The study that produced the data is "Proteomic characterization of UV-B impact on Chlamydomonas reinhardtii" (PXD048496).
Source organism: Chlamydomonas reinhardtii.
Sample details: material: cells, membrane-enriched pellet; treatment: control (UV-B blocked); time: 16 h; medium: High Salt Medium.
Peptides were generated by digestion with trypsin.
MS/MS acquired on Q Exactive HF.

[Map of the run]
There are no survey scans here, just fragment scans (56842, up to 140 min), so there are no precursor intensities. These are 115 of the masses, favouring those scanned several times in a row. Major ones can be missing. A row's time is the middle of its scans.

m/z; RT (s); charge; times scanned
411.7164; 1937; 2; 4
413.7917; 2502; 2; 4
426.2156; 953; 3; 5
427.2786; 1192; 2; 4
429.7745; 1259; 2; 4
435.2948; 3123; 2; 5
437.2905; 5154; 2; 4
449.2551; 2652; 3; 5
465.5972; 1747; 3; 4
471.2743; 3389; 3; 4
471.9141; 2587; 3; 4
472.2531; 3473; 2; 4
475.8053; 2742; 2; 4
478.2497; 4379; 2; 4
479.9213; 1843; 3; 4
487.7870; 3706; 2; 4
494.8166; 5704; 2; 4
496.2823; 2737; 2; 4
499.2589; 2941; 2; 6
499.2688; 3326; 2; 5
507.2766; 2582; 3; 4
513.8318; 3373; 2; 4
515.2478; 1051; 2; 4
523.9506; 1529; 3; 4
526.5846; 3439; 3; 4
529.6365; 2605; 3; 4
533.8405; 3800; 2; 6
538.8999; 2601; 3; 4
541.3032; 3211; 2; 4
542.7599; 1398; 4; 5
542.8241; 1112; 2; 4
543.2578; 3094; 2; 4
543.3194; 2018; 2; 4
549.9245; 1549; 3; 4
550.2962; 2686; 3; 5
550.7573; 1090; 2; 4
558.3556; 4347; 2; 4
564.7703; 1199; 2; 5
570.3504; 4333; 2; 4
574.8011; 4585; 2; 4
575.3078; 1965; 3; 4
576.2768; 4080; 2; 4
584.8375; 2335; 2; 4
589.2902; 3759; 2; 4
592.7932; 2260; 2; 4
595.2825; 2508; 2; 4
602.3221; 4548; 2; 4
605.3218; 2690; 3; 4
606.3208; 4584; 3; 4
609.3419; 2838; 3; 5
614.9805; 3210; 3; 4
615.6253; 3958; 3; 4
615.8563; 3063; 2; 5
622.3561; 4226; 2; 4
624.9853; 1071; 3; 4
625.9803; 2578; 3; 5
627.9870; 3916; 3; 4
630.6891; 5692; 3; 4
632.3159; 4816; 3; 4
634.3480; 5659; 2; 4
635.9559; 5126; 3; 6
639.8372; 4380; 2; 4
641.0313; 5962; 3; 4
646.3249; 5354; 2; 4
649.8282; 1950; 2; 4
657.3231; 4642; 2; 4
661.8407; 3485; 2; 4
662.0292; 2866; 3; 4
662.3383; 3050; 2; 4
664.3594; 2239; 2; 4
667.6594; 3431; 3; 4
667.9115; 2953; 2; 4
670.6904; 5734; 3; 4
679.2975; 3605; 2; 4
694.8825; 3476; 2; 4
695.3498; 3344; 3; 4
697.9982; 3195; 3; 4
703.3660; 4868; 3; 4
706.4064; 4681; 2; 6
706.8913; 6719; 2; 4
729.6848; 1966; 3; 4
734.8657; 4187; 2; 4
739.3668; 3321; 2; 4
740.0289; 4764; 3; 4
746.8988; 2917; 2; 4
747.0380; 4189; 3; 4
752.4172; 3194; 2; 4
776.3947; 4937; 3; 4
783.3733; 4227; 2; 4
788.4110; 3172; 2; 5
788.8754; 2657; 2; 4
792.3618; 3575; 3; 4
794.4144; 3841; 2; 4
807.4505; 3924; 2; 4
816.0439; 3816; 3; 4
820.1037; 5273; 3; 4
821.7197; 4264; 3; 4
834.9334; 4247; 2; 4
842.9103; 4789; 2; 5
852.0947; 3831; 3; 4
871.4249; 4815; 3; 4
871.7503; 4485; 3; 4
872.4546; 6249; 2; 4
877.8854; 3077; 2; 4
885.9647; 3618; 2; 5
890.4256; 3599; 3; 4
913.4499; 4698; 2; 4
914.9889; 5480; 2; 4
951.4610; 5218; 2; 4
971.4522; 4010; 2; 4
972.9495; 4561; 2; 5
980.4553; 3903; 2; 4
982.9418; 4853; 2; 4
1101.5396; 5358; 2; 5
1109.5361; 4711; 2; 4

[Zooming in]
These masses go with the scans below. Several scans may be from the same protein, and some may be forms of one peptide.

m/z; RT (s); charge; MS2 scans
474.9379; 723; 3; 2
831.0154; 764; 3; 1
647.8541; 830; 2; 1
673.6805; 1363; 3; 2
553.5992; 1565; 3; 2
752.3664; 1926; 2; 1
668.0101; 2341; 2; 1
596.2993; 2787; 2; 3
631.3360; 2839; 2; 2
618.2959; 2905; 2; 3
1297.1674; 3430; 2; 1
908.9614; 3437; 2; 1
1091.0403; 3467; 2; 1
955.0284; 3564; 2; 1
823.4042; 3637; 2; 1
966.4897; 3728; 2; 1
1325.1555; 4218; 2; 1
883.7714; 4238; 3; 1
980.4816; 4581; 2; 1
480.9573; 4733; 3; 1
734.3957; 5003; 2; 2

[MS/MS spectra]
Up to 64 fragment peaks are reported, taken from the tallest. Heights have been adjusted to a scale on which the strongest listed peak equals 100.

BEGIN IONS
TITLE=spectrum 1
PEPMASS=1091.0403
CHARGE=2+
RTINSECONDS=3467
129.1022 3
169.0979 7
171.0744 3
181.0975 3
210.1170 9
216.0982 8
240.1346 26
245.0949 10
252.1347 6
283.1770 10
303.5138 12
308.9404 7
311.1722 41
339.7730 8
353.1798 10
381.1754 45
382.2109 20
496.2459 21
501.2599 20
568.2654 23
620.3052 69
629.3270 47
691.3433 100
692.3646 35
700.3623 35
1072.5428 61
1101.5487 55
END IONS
Fragment ions: no ion series assigned
Possible peptides: none found

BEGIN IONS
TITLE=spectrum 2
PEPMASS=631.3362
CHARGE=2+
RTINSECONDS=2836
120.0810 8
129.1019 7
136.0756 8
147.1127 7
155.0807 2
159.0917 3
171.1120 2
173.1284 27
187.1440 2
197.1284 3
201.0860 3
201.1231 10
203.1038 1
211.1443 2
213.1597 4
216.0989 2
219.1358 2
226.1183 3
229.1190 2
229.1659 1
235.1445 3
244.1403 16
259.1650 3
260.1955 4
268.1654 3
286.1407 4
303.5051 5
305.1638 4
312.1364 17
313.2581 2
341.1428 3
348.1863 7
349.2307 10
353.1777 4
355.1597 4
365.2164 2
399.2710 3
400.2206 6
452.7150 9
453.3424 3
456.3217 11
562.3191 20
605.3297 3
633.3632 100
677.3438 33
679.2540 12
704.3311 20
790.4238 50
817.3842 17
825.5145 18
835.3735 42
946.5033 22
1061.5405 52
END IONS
Fragment ions: {"y(1)-H2O": 129.1019, "y(1)": 147.1127, "a(2)": 173.1284, "b(2)": 201.1231, "internal LDG": 286.1407, "y(3)": 348.1863, "b(4)-H2O": 355.1597, "y(5)": 562.3191, "y(6)": 677.3438, "y(7)": 790.4238, "y(9)": 946.5033, "y(10)": 1061.5405}
Possible peptides: {"SLDGVLDTLNSK": "99%"}

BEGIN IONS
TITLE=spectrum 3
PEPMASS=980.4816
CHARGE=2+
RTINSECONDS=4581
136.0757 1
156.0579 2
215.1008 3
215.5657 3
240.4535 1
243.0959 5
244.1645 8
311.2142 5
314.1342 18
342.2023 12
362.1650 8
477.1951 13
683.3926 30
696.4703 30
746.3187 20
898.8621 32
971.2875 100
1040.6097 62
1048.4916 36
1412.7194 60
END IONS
Fragment ions: {"imm(Y)": 136.0757, "a(2)": 215.1008, "b(2)": 243.0959, "y(2)": 244.1645, "b(3)": 314.1342, "b(4)": 477.1951, "y(5)": 683.3926, "y(8)": 1040.6097, "y(11)": 1412.7194}
Possible peptides: {"[Formyl]-DVAYADQEPLFPWRPK": "35%"}

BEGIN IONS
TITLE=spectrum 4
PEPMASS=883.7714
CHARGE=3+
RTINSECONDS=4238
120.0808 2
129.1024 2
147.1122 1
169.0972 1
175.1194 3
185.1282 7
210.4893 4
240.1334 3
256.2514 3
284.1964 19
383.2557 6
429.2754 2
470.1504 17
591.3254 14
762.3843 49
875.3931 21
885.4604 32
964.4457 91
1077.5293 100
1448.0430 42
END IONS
Fragment ions: {"imm(F)": 120.0808, "internal AP": 169.0972, "y(1)": 175.1194, "b(2)": 185.1282, "b(3)": 284.1964, "y(5)": 591.3254, "y(7)": 762.3843, "y(9)": 964.4457, "y(10)": 1077.5293}
Possible peptides: {"ALVVPTAPGDC[Carbamidomethyl]FSTGVISDGNPYGVR": "90%"}

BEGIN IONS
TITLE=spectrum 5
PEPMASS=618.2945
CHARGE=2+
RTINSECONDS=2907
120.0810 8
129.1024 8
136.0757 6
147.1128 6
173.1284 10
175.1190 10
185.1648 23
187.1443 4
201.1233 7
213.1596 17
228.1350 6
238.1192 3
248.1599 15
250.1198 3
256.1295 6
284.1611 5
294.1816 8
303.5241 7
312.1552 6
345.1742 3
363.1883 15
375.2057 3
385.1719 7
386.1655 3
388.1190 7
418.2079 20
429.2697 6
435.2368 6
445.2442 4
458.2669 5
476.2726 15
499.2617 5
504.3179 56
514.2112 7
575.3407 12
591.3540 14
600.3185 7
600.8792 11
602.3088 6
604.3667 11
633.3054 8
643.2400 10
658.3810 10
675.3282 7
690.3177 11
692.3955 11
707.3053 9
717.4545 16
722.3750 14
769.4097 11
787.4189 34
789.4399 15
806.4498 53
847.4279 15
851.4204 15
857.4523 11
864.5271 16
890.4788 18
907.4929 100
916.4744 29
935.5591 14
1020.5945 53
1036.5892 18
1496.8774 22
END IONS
Fragment ions: {"y(1)-H2O": 129.1024, "y(1)": 147.1128, "a(2)": 228.1350, "b(2)-H2O": 238.1192, "y(2)": 248.1599, "b(2)": 256.1295, "y(3)-H2O": 345.1742, "y(3)": 363.1883, "b(3)": 385.1719, "y(4)": 476.2726, "b(4)": 514.2112, "y(5)": 575.3407, "b(5)-H2O": 643.2400, "y(6)-CH4SO": 658.3810, "y(6)": 722.3750, "y(7)-CH4SO": 787.4189, "y(7)": 851.4204}
Possible peptides: {"[Formyl]-NLEEM[Oxidation]VLDTK": "90%"}

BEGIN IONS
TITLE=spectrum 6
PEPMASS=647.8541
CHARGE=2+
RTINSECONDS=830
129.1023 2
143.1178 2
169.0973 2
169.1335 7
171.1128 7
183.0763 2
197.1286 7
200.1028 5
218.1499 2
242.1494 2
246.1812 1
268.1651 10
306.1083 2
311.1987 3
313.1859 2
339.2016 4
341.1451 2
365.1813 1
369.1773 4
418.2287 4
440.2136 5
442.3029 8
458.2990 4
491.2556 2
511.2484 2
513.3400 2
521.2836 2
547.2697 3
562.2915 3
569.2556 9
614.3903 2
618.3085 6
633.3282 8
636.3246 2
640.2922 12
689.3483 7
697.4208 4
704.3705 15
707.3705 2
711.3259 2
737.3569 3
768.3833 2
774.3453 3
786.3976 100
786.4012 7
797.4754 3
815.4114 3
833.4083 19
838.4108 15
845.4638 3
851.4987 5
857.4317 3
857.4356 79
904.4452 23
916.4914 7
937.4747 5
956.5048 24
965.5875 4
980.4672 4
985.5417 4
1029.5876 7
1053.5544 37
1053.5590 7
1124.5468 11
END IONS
Fragment ions: {"y(1)-H2O": 129.1023, "a(2)": 143.1178, "internal AP": 169.0973, "internal PV-CO": 169.1335, "b(2)": 171.1128, "internal PV": 197.1286, "y(2)": 218.1499, "b(3)": 242.1494, "internal APV": 268.1651, "b(4)": 339.2016, "internal PAAE": 369.1773, "y(4)": 418.2287, "internal PAAEA": 440.2136, "y(5)": 547.2697, "internal PAAEAE": 569.2556, "y(6)": 618.3085, "y(7)": 689.3483, "y(8)-H2O": 768.3833, "y(8)": 786.3976, "y(9)": 857.4356, "y(10)": 956.5048, "y(11)": 1053.5590}
Possible peptides: {"VAAPVAPAAEAEAK": "99%"}

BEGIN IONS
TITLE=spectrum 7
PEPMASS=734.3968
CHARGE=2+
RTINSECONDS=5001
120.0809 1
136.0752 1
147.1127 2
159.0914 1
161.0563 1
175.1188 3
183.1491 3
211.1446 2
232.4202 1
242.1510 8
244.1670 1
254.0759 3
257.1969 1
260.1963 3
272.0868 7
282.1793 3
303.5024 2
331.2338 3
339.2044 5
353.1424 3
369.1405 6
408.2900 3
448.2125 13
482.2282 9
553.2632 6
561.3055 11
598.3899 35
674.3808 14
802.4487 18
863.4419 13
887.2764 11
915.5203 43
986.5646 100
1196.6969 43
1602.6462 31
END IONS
Fragment ions: {"y(1)": 175.1188, "internal PI-CO": 183.1491, "internal PI": 211.1446, "internal LQ": 242.1510, "b(2)-H2O": 254.0759, "b(2)": 272.0868, "internal PIA": 282.1793, "internal QPI": 339.2044, "b(3)": 369.1405, "y(4)": 448.2125, "b(4)": 482.2282, "b(5)": 553.2632, "y(5)": 561.3055, "y(6)": 674.3808, "y(7)": 802.4487, "y(8)": 915.5203, "y(9)": 986.5646, "y(11)": 1196.6969}
Possible peptides: {"[Formyl]-DQPIALQLLGSER": "85%"}

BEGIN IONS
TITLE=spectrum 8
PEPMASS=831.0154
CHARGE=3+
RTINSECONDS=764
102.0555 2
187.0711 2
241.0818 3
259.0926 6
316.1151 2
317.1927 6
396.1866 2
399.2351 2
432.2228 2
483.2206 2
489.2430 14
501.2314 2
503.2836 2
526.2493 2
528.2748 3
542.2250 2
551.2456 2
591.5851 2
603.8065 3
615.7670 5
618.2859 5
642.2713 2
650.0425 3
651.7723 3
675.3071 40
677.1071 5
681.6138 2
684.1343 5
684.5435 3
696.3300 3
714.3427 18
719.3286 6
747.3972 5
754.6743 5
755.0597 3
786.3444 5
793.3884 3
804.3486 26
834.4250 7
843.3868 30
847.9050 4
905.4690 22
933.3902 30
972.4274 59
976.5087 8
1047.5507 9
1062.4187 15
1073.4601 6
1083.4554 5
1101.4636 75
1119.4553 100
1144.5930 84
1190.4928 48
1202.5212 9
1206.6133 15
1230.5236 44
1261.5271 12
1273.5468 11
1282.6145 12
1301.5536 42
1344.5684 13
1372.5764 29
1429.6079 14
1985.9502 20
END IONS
Fragment ions: {"imm(E)": 102.0555, "internal EG": 187.0711, "internal EE-H2O": 241.0818, "internal EE": 259.0926, "internal EEG": 316.1151, "y(3)": 317.1927, "b(3)": 399.2351, "y(4)": 432.2228, "y(5)": 489.2430, "b(4)": 528.2748, "b(9)-H2O^2": 542.2250, "b(9)^2": 551.2456, "b(10)^2": 615.7670, "y(6)": 618.2859, "b(11)-H2O^2": 642.2713, "y(7)": 675.3071, "b(6)-H2O": 696.3300, "b(6)": 714.3427, "y(8)-H2O": 786.3444, "y(8)": 804.3486, "b(7)": 843.3868, "y(9)": 933.3902, "b(8)": 972.4274, "y(10)": 1062.4187, "b(9)-H2O": 1083.4554, "b(9)": 1101.4636, "y(11)": 1119.4553, "y(12)": 1190.4928, "a(10)": 1202.5212, "b(10)": 1230.5236, "y(13)": 1261.5271, "a(11)": 1273.5468, "b(11)": 1301.5536, "b(12)": 1372.5764, "b(13)": 1429.6079}
Possible peptides: {"RLEEGEEEEEAAGEEEGEGDAAR": "99%"}

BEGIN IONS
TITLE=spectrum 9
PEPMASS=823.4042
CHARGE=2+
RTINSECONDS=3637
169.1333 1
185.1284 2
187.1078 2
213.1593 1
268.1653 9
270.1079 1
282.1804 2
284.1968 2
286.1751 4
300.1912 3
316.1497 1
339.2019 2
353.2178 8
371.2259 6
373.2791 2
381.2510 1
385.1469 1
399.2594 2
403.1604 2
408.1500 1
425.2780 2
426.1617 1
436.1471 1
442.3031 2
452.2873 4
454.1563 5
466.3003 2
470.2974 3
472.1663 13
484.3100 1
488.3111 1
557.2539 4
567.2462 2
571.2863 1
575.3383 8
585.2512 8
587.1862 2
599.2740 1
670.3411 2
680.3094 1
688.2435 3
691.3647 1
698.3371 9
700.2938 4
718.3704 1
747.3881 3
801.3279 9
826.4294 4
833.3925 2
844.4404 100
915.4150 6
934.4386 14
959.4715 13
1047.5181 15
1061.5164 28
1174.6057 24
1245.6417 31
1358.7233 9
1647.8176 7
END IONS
Fragment ions: {"b(4)-H2O": 385.1469, "b(4)": 403.1604, "a(6)": 571.2863, "b(6)": 599.2740, "y(6)": 718.3704, "y(7)": 833.3925, "y(8)": 934.4386, "y(9)": 1047.5181}
Possible peptides: {"[Gln->pyro-Glu]-QFSGPVLTDEEIEAK": "90%"}
Likely co-fragmented peptide: VSVLAITDPGDSDIIK/2 at m/z 821.95, with b(2) 187.1078, b(3) 286.1751, y(3) 373.2791, b(4) 399.2594, b(5) 470.2974, y(4) 488.3111, y(5) 575.3383, y(7) 747.3881, y(8) 844.4404, y(9) 959.4715

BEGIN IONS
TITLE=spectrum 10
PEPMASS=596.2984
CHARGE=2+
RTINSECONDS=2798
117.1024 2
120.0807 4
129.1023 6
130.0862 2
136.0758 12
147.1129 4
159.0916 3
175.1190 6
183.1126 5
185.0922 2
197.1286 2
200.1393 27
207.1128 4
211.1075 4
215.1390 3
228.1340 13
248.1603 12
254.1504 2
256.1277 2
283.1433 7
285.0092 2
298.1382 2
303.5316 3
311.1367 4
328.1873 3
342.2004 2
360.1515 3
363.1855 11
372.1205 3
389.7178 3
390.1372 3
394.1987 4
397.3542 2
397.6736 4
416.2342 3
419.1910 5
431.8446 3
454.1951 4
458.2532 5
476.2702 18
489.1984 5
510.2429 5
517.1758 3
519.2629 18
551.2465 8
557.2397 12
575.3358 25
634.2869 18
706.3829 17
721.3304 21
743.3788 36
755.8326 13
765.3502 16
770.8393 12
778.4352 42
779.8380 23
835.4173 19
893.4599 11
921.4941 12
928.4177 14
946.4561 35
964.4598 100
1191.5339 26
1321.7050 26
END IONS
Against scan 5, the neutral mass is about 43.99 Da lighter. Shared peaks include that scan's y(1), y(2), y(3), y(4) and y(5).
Fragment ions: {"y(1)-H2O": 129.1023, "y(1)-NH3": 130.0862, "y(1)": 147.1129, "a(2)": 200.1393, "b(2)-NH3": 211.1075, "b(2)": 228.1340, "y(2)": 248.1603, "internal VLD": 328.1873, "y(3)": 363.1855, "y(4)-H2O": 458.2532, "y(4)": 476.2702, "internal EEMV": 489.1984, "y(5)": 575.3358, "y(6)": 706.3829, "y(7)": 835.4173, "y(8)-H2O": 946.4561, "y(8)": 964.4598}
Possible peptides: {"NLEEMVLDTK": "99%"}

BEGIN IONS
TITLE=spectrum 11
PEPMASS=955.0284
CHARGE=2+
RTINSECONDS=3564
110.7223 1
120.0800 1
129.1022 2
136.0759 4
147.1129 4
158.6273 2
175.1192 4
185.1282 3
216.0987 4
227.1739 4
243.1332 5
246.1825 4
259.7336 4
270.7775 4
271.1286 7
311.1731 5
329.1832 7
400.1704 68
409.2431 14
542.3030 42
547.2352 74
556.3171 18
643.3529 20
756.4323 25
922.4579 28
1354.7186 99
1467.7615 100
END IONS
Fragment ions: {"y(1)": 175.1192, "b(3)": 216.0987, "b(4)-H2O": 311.1731, "b(4)": 329.1832, "y(5)": 542.3030, "y(6)": 643.3529, "y(7)": 756.4323, "y(12)": 1354.7186}
Possible peptides: {"GGTLLIQNNELLTPVGNR": "90%"}

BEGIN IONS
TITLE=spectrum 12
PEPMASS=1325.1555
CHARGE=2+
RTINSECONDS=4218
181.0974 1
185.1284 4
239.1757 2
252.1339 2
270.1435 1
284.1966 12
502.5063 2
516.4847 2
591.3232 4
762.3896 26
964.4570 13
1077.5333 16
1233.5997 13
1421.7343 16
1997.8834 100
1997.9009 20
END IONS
Same neutral mass as scan 4, at another charge and at about the same time. The peaks in common include scan 4's b(2), b(3), y(5), y(7), y(9) and y(10).
Fragment ions: {"b(2)": 185.1284, "internal PTA-H2O": 252.1339, "internal PTA": 270.1435, "b(3)": 284.1966, "y(5)": 591.3232, "y(7)": 762.3896, "y(9)": 964.4570, "y(10)": 1077.5333, "y(19)": 1997.9009}
Possible peptides: {"ALVVPTAPGDC[Carbamidomethyl]FSTGVISDGNPYGVR": "90%"}

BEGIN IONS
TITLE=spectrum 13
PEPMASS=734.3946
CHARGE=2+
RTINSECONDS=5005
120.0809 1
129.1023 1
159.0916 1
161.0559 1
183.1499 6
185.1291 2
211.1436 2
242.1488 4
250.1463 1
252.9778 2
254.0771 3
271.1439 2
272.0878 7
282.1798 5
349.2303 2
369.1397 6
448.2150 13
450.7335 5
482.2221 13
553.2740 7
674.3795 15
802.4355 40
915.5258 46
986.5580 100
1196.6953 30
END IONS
The same precursor as scan 7 and at about the same time. The peaks in common include that scan's b(3), b(4), y(4), y(6), y(7), y(8), y(9) and y(11).
Fragment ions: {"internal PI-CO": 183.1499, "internal IA": 185.1291, "internal PI": 211.1436, "internal LQ": 242.1488, "b(2)-H2O": 254.0771, "b(2)": 272.0878, "internal PIA": 282.1798, "b(3)": 369.1397, "y(4)": 448.2150, "b(4)": 482.2221, "y(6)": 674.3795, "y(7)": 802.4355, "y(8)": 915.5258, "y(9)": 986.5580, "y(11)": 1196.6953}
Possible peptides: {"[Formyl]-DQPIALQLLGSER": "85%"}

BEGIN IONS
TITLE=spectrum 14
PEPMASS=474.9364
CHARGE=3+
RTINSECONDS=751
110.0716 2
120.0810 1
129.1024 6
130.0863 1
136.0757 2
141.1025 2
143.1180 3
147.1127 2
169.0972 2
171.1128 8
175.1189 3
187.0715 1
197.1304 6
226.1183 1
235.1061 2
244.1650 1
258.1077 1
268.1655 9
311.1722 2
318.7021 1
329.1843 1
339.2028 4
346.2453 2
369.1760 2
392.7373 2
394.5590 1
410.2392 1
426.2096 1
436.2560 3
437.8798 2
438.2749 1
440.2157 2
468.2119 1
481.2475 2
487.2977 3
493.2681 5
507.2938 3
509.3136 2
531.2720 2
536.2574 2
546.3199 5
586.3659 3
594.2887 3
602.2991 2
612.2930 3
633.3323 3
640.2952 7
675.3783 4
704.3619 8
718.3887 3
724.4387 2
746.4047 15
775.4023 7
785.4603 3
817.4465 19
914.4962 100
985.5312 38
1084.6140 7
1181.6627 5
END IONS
Against scan 6, the neutral mass is about 128.09 Da heavier. Recurring here: that scan's b(2) and b(4). Shifted by that mass: scan 6's y(2) to 346.2453 (y(3) here), y(4) to 546.3199 (y(5) here), y(5) to 675.3783 (y(6) here), y(6) to 746.4047 (y(7) here), y(7) to 817.4465 (y(8) here).
Fragment ions: {"y(1)-H2O": 129.1024, "y(1)-NH3": 130.0863, "internal AP-CO": 141.1025, "a(2)": 143.1180, "y(1)": 147.1127, "internal AP": 169.0972, "b(2)": 171.1128, "internal PV": 197.1304, "internal APV": 268.1655, "internal APAA": 311.1722, "y(6)-H2O^2": 329.1843, "b(4)": 339.2028, "y(3)": 346.2453, "internal PAAE": 369.1760, "y(12)^3": 394.5590, "internal PVAPA": 436.2560, "b(5)": 438.2749, "internal PAAEA": 440.2157, "y(10)^2": 493.2681, "internal PVAPAA": 507.2938, "b(6)": 509.3136, "y(5)": 546.3199, "y(6)": 675.3783, "y(7)": 746.4047, "y(8)": 817.4465, "y(9)": 914.4962, "y(10)": 985.5312, "y(11)": 1084.6140, "y(12)": 1181.6627}
Possible peptides: {"VAAPVAPAAEAEAKK": "99%"}

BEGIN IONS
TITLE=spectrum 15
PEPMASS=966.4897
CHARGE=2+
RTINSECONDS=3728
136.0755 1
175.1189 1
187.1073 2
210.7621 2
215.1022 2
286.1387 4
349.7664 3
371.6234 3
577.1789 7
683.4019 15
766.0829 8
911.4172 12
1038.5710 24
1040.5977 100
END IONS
Fragment ions: {"imm(Y)": 136.0755, "a(2)": 187.1073, "b(2)": 215.1022, "b(3)": 286.1387, "y(5)": 683.4019, "y(8)": 1040.5977}
Possible peptides: {"DVAYADQEPLFPWRPK": "90%"}

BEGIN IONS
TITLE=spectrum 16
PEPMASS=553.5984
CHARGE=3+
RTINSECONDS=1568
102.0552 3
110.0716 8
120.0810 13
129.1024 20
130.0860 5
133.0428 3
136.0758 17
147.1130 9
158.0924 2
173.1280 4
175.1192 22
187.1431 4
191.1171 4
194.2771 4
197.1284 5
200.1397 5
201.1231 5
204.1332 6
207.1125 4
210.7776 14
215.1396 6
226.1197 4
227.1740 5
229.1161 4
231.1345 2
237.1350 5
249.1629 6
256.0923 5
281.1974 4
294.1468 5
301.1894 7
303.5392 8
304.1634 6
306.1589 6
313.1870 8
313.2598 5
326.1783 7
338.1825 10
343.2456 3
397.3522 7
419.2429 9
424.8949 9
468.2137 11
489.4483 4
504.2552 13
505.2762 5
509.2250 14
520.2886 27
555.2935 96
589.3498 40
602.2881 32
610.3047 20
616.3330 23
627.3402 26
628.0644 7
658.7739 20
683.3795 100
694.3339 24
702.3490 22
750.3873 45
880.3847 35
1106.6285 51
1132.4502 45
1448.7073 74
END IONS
Fragment ions: {"imm(H)": 110.0716, "imm(C(cam))": 133.0428, "y(1)-NH3": 158.0924, "a(2)": 173.1280, "y(1)": 175.1192, "b(2)": 201.1231, "y(2)": 306.1589, "b(3)": 338.1825, "y(3)": 419.2429, "b(5)-H2O": 520.2886, "y(5)": 589.3498, "b(7)": 750.3873}
Possible peptides: {"VTHSIPDC[Carbamidomethyl]C[Carbamidomethyl]GLIMR": "99%"}

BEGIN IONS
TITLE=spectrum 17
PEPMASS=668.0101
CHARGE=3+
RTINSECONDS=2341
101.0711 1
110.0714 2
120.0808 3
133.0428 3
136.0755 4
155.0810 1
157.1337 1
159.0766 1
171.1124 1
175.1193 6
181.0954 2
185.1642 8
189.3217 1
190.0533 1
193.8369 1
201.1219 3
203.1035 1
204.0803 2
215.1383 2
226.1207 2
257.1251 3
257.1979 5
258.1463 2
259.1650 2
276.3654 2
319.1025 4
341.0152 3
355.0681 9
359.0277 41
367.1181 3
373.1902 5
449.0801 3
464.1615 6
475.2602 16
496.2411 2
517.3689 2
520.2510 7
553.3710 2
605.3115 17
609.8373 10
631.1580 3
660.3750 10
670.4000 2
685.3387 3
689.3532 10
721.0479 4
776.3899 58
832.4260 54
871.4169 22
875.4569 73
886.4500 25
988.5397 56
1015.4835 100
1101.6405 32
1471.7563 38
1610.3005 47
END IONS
Fragment ions: {"imm(C(cam))": 133.0428, "internal AS": 159.0766, "y(1)": 175.1193, "a(2)": 185.1642, "internal TL": 215.1383, "b(3)": 373.1902, "y(4)": 475.2602, "y(6)": 689.3532, "y(7)": 776.3899, "y(8)": 875.4569, "y(17)-H2O^2": 886.4500, "y(9)": 988.5397, "y(10)": 1101.6405, "y(14)": 1471.7563}
Possible peptides: {"VLC[Carbamidomethyl]ASPDGTLLVSVDKDGR": "90%"}

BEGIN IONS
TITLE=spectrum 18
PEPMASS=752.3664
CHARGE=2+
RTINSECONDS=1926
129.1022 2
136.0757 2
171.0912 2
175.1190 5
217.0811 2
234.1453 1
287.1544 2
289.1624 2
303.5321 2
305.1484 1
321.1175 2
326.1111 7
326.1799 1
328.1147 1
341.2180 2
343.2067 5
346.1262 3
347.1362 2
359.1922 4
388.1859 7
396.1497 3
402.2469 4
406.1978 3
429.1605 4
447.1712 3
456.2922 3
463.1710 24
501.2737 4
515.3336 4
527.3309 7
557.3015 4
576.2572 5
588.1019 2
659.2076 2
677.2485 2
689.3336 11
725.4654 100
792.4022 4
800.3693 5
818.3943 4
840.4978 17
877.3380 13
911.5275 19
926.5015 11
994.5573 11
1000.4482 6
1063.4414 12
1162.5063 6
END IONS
Fragment ions: {"y(1)-H2O": 129.1022, "b(3)": 341.2180, "y(3)": 359.1922, "y(5)": 557.3015, "y(7)": 877.3380, "y(8)": 1063.4414, "y(9)": 1162.5063}
Possible peptides: {"LVQVWC[Carbamidomethyl]C[Carbamidomethyl]PTPDK picked at isotope +1": "55%"}

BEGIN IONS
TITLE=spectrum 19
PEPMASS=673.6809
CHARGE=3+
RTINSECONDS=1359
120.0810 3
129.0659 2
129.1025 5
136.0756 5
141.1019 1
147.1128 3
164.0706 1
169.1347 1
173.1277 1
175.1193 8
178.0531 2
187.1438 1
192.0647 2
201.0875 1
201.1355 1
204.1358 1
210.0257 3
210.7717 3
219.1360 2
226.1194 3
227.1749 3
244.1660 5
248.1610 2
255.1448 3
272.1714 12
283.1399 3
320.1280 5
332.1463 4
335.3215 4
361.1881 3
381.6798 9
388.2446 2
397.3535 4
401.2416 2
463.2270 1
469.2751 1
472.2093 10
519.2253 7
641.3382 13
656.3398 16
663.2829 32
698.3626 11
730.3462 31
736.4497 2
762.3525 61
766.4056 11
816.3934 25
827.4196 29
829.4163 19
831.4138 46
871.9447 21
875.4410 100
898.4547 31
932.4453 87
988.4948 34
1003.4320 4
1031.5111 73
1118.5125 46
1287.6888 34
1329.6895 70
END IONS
Fragment ions: {"y(1)": 175.1193, "internal LI": 227.1749, "y(2)-NH3": 255.1448, "y(2)": 272.1714, "internal ANP": 283.1399, "b(6)^2": 332.1463, "b(7)^2": 381.6798, "b(6)": 663.2829, "y(7)": 730.3462, "b(7)": 762.3525, "b(8)": 875.4410, "y(9)": 932.4453, "y(10)": 1031.5111, "b(13)-NH3": 1329.6895}
Possible peptides: {"HANPNEVLIVTTGSQGEPR": "90%"}

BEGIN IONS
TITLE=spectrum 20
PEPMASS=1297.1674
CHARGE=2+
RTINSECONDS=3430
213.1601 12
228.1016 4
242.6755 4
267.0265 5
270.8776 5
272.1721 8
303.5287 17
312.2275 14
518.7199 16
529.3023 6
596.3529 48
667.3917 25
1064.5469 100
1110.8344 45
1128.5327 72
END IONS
Fragment ions: {"b(2)": 213.1601, "y(2)": 272.1721, "b(3)": 312.2275, "y(5)": 596.3529, "y(6)": 667.3917, "y(10)-CH4SO": 1064.5469}
Possible peptides: {"VLVVGNPC[Carbamidomethyl]NTNALIAM[Oxidation]ENAPNIPR": "90%"}

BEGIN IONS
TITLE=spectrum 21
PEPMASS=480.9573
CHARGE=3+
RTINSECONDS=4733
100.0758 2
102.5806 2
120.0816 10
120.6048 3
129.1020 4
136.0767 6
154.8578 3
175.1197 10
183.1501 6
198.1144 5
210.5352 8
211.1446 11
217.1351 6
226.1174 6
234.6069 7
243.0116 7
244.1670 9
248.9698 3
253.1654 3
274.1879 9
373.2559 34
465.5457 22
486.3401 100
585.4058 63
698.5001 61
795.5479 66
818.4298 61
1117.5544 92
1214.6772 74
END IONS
Fragment ions: {"imm(F)": 120.0816, "y(1)": 175.1197, "internal PL-CO": 183.1501, "internal PL": 211.1446, "y(2)": 274.1879, "y(3)": 373.2559, "y(4)": 486.3401, "y(5)": 585.4058, "y(6)": 698.5001, "y(7)": 795.5479}
Possible peptides: {"ATTGPFAPLVIVVR": "99%"}

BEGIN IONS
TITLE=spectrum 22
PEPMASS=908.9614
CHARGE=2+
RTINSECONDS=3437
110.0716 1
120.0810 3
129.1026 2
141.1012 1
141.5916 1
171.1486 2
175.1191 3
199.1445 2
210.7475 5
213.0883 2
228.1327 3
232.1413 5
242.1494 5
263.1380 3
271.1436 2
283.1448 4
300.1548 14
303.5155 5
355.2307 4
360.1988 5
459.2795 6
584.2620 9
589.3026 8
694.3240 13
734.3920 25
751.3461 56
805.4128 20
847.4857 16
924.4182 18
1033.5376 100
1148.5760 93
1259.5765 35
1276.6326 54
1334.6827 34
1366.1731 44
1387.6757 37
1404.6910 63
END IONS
Fragment ions: {"imm(F)": 120.0810, "y(1)": 175.1191, "internal QV": 228.1327, "y(2)": 232.1413, "internal LQ": 242.1494, "b(3)": 300.1548, "y(3)": 360.1988, "y(12)-NH3^2": 694.3240, "y(6)": 734.3920, "y(7)": 847.4857, "y(9)": 1033.5376, "y(10)": 1148.5760, "y(11)": 1276.6326, "y(12)-NH3": 1387.6757, "y(12)": 1404.6910}
Possible peptides: {"ADLLQQN[Deamidated]GEIFQVQGR": "99%"}

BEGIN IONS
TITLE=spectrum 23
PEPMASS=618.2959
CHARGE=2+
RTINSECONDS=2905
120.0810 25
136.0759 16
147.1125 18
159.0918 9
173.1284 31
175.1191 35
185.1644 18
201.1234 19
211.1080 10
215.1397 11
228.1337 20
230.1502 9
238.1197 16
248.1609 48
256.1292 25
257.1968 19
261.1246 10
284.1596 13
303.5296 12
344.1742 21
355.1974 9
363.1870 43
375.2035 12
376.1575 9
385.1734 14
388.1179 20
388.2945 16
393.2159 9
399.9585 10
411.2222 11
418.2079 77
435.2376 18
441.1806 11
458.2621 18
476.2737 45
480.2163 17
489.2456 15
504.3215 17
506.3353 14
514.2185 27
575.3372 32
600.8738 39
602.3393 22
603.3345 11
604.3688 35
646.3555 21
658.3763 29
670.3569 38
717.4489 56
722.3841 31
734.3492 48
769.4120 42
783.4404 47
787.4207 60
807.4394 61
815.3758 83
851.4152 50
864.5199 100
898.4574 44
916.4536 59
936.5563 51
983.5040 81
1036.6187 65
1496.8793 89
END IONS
Same precursor as scan 5 and at about the same time. Recurring here: scan 5's b(4), y(1), y(2), y(3), y(4), y(5), y(6) and y(7).
Fragment ions: {"y(1)": 147.1125, "a(2)": 228.1337, "y(2)-H2O": 230.1502, "b(2)-H2O": 238.1197, "y(2)": 248.1609, "b(2)": 256.1292, "y(3)": 363.1870, "b(3)": 385.1734, "y(4)-H2O": 458.2621, "y(4)": 476.2737, "b(4)": 514.2185, "y(5)": 575.3372, "y(6)-CH4SO": 658.3763, "y(6)": 722.3841, "y(7)-CH4SO": 787.4207, "y(7)": 851.4152}
Possible peptides: {"[Formyl]-NLEEM[Oxidation]VLDTK": "85%"}

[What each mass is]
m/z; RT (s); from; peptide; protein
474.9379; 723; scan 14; VAAPVAPAAEAEAKK; NADP-mdh
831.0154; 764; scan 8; RLEEGEEEEEAAGEEEGEGDAAR; UTP1m
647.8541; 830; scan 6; VAAPVAPAAEAEAK; NADP-mdh
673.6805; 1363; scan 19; HANPNEVLIVTTGSQGEPR; RNJ1
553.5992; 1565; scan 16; VTHSIPDC[Carbamidomethyl]C[Carbamidomethyl]GLIMR; RNJ1
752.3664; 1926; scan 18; LVQVWC[Carbamidomethyl]C[Carbamidomethyl]PTPDK picked at isotope +1 (uncertain); UTP1m, if the peptide is right
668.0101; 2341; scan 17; VLC[Carbamidomethyl]ASPDGTLLVSVDKDGR; UTP1m
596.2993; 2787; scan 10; NLEEMVLDTK; RPL10A
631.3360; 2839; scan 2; SLDGVLDTLNSK; UTP1m
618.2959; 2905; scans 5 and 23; [Formyl]-NLEEM[Oxidation]VLDTK; RPL10A
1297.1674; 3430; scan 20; VLVVGNPC[Carbamidomethyl]NTNALIAM[Oxidation]ENAPNIPR; NADP-mdh
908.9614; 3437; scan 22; ADLLQQN[Deamidated]GEIFQVQGR; NADP-mdh
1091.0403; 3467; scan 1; unknown; -
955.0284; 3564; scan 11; GGTLLIQNNELLTPVGNR; UTP1m
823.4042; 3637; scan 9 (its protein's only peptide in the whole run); [Gln->pyro-Glu]-QFSGPVLTDEEIEAK; Uncharacterized protein (A8HYQ6) (rests on one peptide)
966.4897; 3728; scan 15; DVAYADQEPLFPWRPK; Uncharacterized protein (A0A2K3DX26)
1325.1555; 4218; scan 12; ALVVPTAPGDC[Carbamidomethyl]FSTGVISDGNPYGVR; NADP-mdh
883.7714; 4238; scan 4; ALVVPTAPGDC[Carbamidomethyl]FSTGVISDGNPYGVR; NADP-mdh
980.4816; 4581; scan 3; [Formyl]-DVAYADQEPLFPWRPK (only a guess); Uncharacterized protein (A0A2K3DX26), if the peptide is right
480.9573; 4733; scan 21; ATTGPFAPLVIVVR; Uncharacterized protein (A8I547)
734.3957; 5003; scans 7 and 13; [Formyl]-DQPIALQLLGSER; NADP-mdh

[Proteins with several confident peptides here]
- Scans 2, 8, 11 and 17: 4 peptides of UTP1m (UTP1m, D5LB17). These scans cover residues 15-32, 56-74, 258-280 and 704-715 of its 996 residues. Scan 18 may belong here too.
- Scans 4, 6, 7, 12, 13, 14, 20 and 22: 6 peptides of malate dehydrogenase (NADP(+)) (NADP-mdh, Q9FNS5). These scans cover residues 31-45, 99-111, 165-180, 192-215 and 318-343 of its 415 residues.
- Scans 16 and 19: 2 peptides of Chloroplast RNase J variant 1 (RNJ1, B2YFW5). These scans cover residues 252-265 and 402-420 of its 920 residues.